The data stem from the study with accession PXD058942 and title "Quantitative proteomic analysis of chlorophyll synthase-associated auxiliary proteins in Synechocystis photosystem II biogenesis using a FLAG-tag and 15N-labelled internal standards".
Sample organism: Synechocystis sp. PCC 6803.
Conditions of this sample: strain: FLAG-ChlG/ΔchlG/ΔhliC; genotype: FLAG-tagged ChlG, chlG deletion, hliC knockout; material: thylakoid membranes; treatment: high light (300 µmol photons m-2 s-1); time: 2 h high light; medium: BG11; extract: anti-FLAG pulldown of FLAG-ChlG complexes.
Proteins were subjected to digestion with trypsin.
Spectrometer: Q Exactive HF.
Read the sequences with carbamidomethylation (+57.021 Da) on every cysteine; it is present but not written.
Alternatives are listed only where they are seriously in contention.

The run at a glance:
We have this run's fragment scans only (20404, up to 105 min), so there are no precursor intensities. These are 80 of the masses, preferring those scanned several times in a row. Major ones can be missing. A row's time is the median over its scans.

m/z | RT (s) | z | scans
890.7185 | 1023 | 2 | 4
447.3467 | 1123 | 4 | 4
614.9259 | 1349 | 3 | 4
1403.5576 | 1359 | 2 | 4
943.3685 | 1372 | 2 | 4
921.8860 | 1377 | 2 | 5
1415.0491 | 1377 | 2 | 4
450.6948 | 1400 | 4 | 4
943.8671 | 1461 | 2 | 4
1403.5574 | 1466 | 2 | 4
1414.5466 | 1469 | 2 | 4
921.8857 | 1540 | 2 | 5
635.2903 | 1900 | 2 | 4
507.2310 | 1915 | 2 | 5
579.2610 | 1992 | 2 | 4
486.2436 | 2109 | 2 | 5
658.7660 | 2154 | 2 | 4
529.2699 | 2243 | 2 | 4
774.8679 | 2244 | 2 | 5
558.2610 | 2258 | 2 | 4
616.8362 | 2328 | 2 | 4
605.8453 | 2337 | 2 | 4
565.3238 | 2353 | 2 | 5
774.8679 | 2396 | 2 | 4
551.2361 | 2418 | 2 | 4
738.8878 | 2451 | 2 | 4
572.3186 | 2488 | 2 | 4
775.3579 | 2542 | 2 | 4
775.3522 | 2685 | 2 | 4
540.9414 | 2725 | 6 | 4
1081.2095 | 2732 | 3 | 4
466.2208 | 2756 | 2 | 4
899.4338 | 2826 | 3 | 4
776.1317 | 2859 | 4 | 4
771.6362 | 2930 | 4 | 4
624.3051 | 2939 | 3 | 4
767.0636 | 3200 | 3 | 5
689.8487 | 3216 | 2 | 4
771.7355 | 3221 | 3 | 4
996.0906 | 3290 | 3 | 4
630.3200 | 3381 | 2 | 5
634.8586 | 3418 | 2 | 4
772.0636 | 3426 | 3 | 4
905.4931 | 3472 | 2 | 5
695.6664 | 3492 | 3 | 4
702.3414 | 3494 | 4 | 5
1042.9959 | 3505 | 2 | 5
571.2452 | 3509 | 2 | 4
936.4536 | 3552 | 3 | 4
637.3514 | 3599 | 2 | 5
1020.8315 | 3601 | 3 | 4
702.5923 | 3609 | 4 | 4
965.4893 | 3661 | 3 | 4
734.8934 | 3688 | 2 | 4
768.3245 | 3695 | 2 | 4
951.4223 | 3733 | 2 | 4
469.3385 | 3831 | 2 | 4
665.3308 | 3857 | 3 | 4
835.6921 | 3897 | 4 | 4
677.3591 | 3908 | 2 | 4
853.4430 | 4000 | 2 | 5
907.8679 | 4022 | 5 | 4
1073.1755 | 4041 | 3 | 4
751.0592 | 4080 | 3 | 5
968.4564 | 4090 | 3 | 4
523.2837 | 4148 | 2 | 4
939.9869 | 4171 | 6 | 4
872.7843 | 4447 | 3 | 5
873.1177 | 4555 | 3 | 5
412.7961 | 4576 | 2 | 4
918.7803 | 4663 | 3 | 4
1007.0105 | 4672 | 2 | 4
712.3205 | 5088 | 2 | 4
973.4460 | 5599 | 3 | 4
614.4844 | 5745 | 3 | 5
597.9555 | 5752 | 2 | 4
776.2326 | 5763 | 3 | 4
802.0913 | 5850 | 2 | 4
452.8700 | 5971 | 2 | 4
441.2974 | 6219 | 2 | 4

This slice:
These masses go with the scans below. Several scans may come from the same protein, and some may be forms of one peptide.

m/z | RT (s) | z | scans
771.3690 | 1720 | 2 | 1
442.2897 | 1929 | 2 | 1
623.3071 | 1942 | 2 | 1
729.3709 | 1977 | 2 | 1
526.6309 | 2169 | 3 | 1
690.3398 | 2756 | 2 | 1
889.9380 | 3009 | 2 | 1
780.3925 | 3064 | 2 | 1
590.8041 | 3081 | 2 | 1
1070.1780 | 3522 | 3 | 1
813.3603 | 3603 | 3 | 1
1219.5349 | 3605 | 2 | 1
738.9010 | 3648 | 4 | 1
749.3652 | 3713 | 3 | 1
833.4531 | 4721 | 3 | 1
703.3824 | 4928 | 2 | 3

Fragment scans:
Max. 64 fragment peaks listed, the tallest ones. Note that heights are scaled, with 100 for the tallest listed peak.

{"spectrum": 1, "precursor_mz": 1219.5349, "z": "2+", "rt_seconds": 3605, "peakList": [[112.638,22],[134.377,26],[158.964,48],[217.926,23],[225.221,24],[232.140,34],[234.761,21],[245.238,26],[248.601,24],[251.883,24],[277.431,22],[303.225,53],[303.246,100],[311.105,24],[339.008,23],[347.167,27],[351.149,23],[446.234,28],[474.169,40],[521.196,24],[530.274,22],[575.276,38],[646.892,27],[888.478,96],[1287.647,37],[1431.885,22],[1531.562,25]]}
Peak annotations:
y2 +GR 232.140
y3 +D 347.167
y4 +V 446.234
y5 +E 575.276
y8 +SLL 888.478
y12 1287.647
b2 +M[+15.9949]Y 311.105
b3 +Y 474.169
Rank 1: M[+15.9949]YYGPDNFM[+15.9949]GNEVSLLEVDGR - 90%
From: Phosphoribulokinase (prk, P37101)

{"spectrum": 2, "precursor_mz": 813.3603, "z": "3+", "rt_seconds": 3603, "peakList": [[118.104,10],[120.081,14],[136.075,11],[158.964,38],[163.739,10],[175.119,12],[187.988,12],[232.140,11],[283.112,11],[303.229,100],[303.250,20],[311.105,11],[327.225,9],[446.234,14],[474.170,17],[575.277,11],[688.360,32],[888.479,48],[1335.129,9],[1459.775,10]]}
Same neutral mass as scan 1, at another charge and at about the same time. Recurring here: scan 1's b2, b3, y2, y4, y5 and y8.
Peak annotations:
y1 +R 175.119
y2 +G 232.140
y4 +VD 446.234
y5 +E 575.277
y6 +L 688.360
y8 +SL 888.479
b2 +M[+15.9949]Y 311.105
b3 +Y 474.170
a2 283.112
imm F 120.081
imm Y 136.075
Rank 1: M[+15.9949]YYGPDNFM[+15.9949]GNEVSLLEVDGR - 90%
From: Phosphoribulokinase (prk, P37101)

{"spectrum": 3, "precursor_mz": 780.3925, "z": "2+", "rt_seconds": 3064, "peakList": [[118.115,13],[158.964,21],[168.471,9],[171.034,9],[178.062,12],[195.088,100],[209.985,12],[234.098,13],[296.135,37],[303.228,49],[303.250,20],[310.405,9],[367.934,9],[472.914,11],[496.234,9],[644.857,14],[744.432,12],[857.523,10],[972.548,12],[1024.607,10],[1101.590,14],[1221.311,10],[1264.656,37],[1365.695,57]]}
Peak annotations:
y7 744.432
y8 +I 857.523
y9 +D 972.548
y10 +E 1101.590
y11 +Y 1264.656
y12 +T 1365.695
b2 +GH 195.088
b3 +T 296.135
Rank 1: GHTYEDILASINAR - 90%
From: Phosphoribulokinase (prk, P37101)

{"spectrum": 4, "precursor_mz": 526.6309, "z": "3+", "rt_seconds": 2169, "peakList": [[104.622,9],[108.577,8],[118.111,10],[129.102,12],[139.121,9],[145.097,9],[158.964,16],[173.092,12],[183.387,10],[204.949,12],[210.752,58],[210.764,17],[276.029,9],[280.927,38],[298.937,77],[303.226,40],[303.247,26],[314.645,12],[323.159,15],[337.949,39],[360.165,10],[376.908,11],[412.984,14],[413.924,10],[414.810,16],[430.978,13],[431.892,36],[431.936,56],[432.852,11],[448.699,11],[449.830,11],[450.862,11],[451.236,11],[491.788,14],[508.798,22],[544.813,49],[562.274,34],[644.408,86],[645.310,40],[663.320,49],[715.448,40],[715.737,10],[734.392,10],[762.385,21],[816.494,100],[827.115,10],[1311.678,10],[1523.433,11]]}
Peak annotations:
y6 644.408
y7 +A 715.448
y8 +T 816.494
b5 562.274
b6 +T 663.320
b7 +V 762.385
b3-NH3 360.165
b6-H2O 645.310
b6-H2O(2+) 323.159
a7 734.392
Rank 1: RYGGQTVTAGSIIVR - 90%
From: Large ribosomal subunit protein bL27 (rpmA, P74267)

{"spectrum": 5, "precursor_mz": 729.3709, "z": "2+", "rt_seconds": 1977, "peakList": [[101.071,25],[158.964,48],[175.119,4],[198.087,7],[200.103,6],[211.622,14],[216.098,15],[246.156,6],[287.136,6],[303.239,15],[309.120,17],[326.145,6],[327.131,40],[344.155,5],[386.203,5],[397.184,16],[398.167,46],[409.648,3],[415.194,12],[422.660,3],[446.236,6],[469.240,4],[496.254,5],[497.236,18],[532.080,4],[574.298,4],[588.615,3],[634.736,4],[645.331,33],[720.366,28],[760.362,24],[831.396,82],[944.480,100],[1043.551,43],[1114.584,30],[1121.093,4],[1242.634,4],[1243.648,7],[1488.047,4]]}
Peak annotations:
y1 +R 175.119
y2 +A 246.156
y4 +AE 446.236
y5 +Q 574.298
y6 +A 645.331
y7 +D 760.362
y8 +A 831.396
y9 +I 944.480
y10 +V 1043.551
y11 +A 1114.584
y12 +Q 1242.634
b2 +QS 216.098
b3 +Q 344.155
b4 +A 415.194
b2-H2O 198.087
b3-H2O 326.145
b3-NH3 327.131
b4-H2O 397.184
b4-NH3 398.167
b5-H2O 496.254
b5-NH3 497.236
a1 101.071
prec-H2O(2+) 720.366
int QA 200.103
int SQA 287.136
int SQAV 386.203
Rank 1: QSQAVIADAQAEAR - 99%
From: ATP synthase subunit b' (atpF2, P27183)

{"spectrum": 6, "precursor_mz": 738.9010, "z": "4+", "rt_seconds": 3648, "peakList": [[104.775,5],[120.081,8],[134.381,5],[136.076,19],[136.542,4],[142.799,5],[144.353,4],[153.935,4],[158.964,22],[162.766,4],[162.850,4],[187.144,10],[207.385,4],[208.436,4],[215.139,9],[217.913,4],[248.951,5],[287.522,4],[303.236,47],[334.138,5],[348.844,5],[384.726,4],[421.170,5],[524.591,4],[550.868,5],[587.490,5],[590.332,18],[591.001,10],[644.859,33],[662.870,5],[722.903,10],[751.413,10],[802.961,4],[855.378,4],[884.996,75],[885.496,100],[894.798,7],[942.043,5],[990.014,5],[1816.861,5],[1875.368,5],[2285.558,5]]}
Peak annotations: no ion series assigned
Rank 1: no reliable match

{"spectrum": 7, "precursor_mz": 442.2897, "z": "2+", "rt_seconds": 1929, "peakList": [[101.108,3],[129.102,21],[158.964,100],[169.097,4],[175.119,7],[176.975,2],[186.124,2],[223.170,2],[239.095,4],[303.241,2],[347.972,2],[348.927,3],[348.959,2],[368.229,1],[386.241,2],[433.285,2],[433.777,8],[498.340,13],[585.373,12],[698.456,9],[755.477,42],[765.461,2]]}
Peak annotations:
y1 +R 175.119
y4 +PIL 498.340
y5 +S 585.373
y6 +L 698.456
y7 +G 755.477
b2 +KG 186.124
b4 +LS 386.241
b2-NH3 169.097
b4-H2O 368.229
a1 101.108
prec-H2O(2+) 433.285
prec-NH3(2+) 433.777
Rank 1: KGLSPILR - 99%
From: Photosystem I reaction center subunit XI (psaL, P37277)

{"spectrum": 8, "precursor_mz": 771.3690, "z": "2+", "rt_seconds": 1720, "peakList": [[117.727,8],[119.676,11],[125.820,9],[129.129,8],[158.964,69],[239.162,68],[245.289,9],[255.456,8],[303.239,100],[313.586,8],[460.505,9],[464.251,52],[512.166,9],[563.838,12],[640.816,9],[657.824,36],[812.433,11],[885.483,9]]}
Peak annotations:
y4 464.251
y7 +GYK 812.433
Rank 1: EEEGGNLGYKPGYK selected as M+1 - 60%
From: Glutamine synthetase (glnA, P77961), if the peptide is right

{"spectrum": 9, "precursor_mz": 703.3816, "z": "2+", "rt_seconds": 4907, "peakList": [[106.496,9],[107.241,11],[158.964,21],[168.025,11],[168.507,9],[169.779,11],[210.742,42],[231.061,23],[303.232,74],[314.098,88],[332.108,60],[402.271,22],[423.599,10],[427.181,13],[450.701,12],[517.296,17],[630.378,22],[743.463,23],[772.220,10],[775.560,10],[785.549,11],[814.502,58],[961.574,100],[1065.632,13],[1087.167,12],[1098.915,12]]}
Peak annotations:
y4 402.271
y5 +D 517.296
y6 +I 630.378
y7 +L 743.463
y8 +A 814.502
y9 +F 961.574
b2 +DD 231.061
b3 +T 332.108
b3-H2O 314.098
b4-H2O 427.181
Rank 1: DDTLFALIDGVVK - 99%
From: Large ribosomal subunit protein bL27 (rpmA, P74267)

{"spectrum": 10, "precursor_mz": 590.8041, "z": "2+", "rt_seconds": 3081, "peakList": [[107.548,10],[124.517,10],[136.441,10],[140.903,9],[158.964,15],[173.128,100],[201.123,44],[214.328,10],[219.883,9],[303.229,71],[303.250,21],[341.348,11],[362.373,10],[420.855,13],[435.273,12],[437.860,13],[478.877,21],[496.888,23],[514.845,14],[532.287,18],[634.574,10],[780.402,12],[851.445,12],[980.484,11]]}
Peak annotations:
y4 532.287
y6 +FT 780.402
y7 +A 851.445
y8 +E 980.484
b2 +SL 201.123
a2 173.128
Rank 1: SLEAFTAQWK - 90%
From: Periplasmic binding protein of ABC transporter for natural amino acids (natB, Q55387)

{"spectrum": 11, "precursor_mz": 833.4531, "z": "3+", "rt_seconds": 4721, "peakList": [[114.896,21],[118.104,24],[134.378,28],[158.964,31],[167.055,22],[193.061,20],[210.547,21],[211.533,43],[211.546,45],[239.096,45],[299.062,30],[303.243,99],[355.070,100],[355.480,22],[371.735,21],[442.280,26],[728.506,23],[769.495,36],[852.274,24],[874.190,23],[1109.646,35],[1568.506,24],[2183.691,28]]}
Peak annotations:
y4 442.280
y7 +TLL 769.495
y10 +GPW 1109.646
Rank 1: GLEVGMAHGYFLIGPWTLLGPLR selected as M+1 - 60%
From: Photosystem I reaction center subunit XI (psaL, P37277), if the peptide is right

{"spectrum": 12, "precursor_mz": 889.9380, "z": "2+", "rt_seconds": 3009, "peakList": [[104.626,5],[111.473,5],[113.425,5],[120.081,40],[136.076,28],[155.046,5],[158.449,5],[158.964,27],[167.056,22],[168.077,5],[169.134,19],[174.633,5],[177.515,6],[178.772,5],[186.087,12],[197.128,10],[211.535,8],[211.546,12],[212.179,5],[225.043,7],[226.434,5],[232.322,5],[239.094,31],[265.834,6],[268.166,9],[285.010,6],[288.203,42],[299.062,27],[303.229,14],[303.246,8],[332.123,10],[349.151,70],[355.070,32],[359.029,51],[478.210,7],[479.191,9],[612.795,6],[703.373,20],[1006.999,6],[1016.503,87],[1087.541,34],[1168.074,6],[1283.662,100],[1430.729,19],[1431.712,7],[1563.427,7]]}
Peak annotations:
y2 +IR 288.203
y6 703.373
y9 +PTD 1016.503
y10 +A 1087.541
y12 +PV 1283.662
y13 +F 1430.729
b2 +QG 186.087
b3 +Y 349.151
b2-H2O 168.077
b3-NH3 332.123
b4-H2O 478.210
b4-NH3 479.191
int PV-CO 169.134
int PV 197.128
int PVA 268.166
imm F 120.081
imm Y 136.076
Rank 1: QGYFPVAPTDTAQDIR - 90%
From: Glutamine synthetase (glnA, P77961)

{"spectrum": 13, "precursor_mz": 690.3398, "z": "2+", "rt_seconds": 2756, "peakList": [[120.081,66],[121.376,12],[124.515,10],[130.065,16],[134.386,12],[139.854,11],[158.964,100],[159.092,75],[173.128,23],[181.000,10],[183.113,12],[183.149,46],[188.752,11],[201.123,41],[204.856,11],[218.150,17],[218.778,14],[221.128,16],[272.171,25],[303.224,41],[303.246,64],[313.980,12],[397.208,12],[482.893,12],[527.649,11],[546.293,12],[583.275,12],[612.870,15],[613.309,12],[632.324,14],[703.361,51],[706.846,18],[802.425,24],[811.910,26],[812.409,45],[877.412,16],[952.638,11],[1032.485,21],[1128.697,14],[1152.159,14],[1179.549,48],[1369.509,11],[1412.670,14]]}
Peak annotations:
y2 +AK 218.150
y6 632.324
y7 +A 703.361
y8 +V 802.425
y10 +DD 1032.485
y11 +F 1179.549
b2 +VT 201.123
b2-H2O 183.113
a2 173.128
imm F 120.081
Rank 1: VTFDDVAGVEEAK - 99%
From: ATP-dependent zinc metalloprotease FtsH 4 (ftsH4, P73437)

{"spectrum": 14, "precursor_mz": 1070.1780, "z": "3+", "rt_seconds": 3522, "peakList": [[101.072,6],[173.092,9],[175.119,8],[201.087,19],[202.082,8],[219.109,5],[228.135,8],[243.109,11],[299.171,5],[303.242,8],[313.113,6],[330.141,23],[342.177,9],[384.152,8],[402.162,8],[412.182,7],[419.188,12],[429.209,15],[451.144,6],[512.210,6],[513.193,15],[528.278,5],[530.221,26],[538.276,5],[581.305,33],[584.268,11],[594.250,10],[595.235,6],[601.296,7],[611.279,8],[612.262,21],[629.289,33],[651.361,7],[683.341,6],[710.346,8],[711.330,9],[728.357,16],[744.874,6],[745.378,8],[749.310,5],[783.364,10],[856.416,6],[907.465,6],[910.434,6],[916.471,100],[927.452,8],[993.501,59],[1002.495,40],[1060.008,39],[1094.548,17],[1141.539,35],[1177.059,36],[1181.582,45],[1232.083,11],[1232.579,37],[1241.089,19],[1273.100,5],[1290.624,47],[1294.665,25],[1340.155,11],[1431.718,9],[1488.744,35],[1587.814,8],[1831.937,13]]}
Peak annotations:
y1 +R 175.119
y5 581.305
y7 +SD 783.364
y9 +PI 993.501
y10 +T 1094.548
y11 +S 1181.582
y12 +L 1294.665
y13 +H 1431.718
y14 +G 1488.744
y14(2+) 744.874
y15 +V 1587.814
y17 +PF 1831.937
y17(2+) 916.471
y19(2+) +GD 1002.495
y20(2+) +N[+0.9840] 1060.008
y21(2+) +Y 1141.539
y22(2+) +A 1177.059
y23(2+) +Q 1241.089
y24(2+) +V 1290.624
y25(2+) +V 1340.155
b2 +AE 201.087
b4 +SN 402.162
b5 +Q 530.221
b6 +V 629.289
b7 +V 728.357
b8 +Q 856.416
b9 +A 927.452
y17-H2O(2+) 907.465
y23-H2O(2+) 1232.083
y23-NH3(2+) 1232.579
b4-H2O 384.152
b5-H2O 512.210
b5-NH3 513.193
b6-H2O 611.279
b6-NH3 612.262
b7-H2O 710.346
b7-NH3 711.330
b9-NH3 910.434
a2 173.092
a6 601.296
int SN 202.082
int QV 228.135
int NQ 243.109
int VQA 299.171
int SNQ 330.141
int NQV 342.177
int SNQV 429.209
int YN[+0.9840]GD 451.144
int PFVGH 538.276
int PFVGHL 651.361
imm Q 101.072
y14(2+) isotope 745.378
Rank 1: AESNQVVQAYN[+0.9840]GDPFVGHLSTPISDSAFTR - 99%
From: Photosystem I reaction center subunit XI (psaL, P37277)

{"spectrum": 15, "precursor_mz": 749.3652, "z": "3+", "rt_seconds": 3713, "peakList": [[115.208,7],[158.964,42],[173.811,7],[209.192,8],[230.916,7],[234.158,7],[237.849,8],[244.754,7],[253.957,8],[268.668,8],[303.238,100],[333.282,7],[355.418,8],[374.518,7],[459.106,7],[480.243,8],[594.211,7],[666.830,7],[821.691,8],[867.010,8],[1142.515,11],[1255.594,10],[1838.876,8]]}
Peak annotations:
y4 480.243
y10 1142.515
y11 +I 1255.594
Rank 1: QGFTDAATVVINNDYGVGFEK selected as M+1 - 60%
From: Periplasmic binding protein of ABC transporter for natural amino acids (natB, Q55387), if the peptide is right

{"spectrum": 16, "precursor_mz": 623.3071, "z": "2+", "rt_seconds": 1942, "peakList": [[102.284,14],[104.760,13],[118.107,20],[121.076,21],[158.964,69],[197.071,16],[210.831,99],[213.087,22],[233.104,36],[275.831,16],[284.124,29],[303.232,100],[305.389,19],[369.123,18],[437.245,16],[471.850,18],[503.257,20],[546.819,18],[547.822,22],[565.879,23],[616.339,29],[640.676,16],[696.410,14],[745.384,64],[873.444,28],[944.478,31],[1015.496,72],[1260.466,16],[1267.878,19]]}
Peak annotations:
y4 503.257
y5 +I 616.339
y6 +E 745.384
y7 +Q 873.444
y8 +A 944.478
b2-H2O 213.087
b3-H2O 284.124
Rank 1: ETAAQEIEAQR - 99%
From: ATP synthase subunit b' (atpF2, P27183)

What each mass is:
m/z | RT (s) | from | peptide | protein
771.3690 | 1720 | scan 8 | EEEGGNLGYKPGYK selected as M+1 (uncertain) | glnA, if the peptide is right
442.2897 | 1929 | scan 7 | KGLSPILR | psaL
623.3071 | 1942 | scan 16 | ETAAQEIEAQR | atpF2
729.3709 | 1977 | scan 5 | QSQAVIADAQAEAR | atpF2
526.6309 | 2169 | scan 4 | RYGGQTVTAGSIIVR | rpmA
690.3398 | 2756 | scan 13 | VTFDDVAGVEEAK | ftsH4
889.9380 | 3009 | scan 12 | QGYFPVAPTDTAQDIR | glnA
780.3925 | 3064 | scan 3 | GHTYEDILASINAR | prk
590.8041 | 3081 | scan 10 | SLEAFTAQWK | natB
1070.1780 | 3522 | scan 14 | AESNQVVQAYN[+0.9840]GDPFVGHLSTPISDSAFTR | psaL
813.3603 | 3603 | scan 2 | M[+15.9949]YYGPDNFM[+15.9949]GNEVSLLEVDGR | prk
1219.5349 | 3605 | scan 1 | M[+15.9949]YYGPDNFM[+15.9949]GNEVSLLEVDGR | prk
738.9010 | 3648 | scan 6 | unknown | -
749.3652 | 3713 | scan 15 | QGFTDAATVVINNDYGVGFEK selected as M+1 (uncertain) | natB, if the peptide is right
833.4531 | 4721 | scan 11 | GLEVGMAHGYFLIGPWTLLGPLR selected as M+1 (uncertain) | psaL, if the peptide is right
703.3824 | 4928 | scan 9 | DDTLFALIDGVVK | rpmA

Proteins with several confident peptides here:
- Scans 1, 2 and 3: 2 peptides of Phosphoribulokinase (prk, P37101). These scans cover residues 151-164 and 242-262 of its 332 residues.
- Scans 4 and 9: 2 peptides of Large ribosomal subunit protein bL27 (rpmA, P74267). These scans cover residues 25-39 and 56-68 of its 87 residues.
- Scans 5 and 16: 2 peptides of ATP synthase subunit b' (atpF2, P27183). These scans cover residues 72-85 and 104-114 of its 143 residues.
- Scans 7 and 14: 2 peptides of Photosystem I reaction center subunit XI (psaL, P37277). These scans cover residues 2-31 and 42-49 of its 157 residues. Scan 11 may belong here too.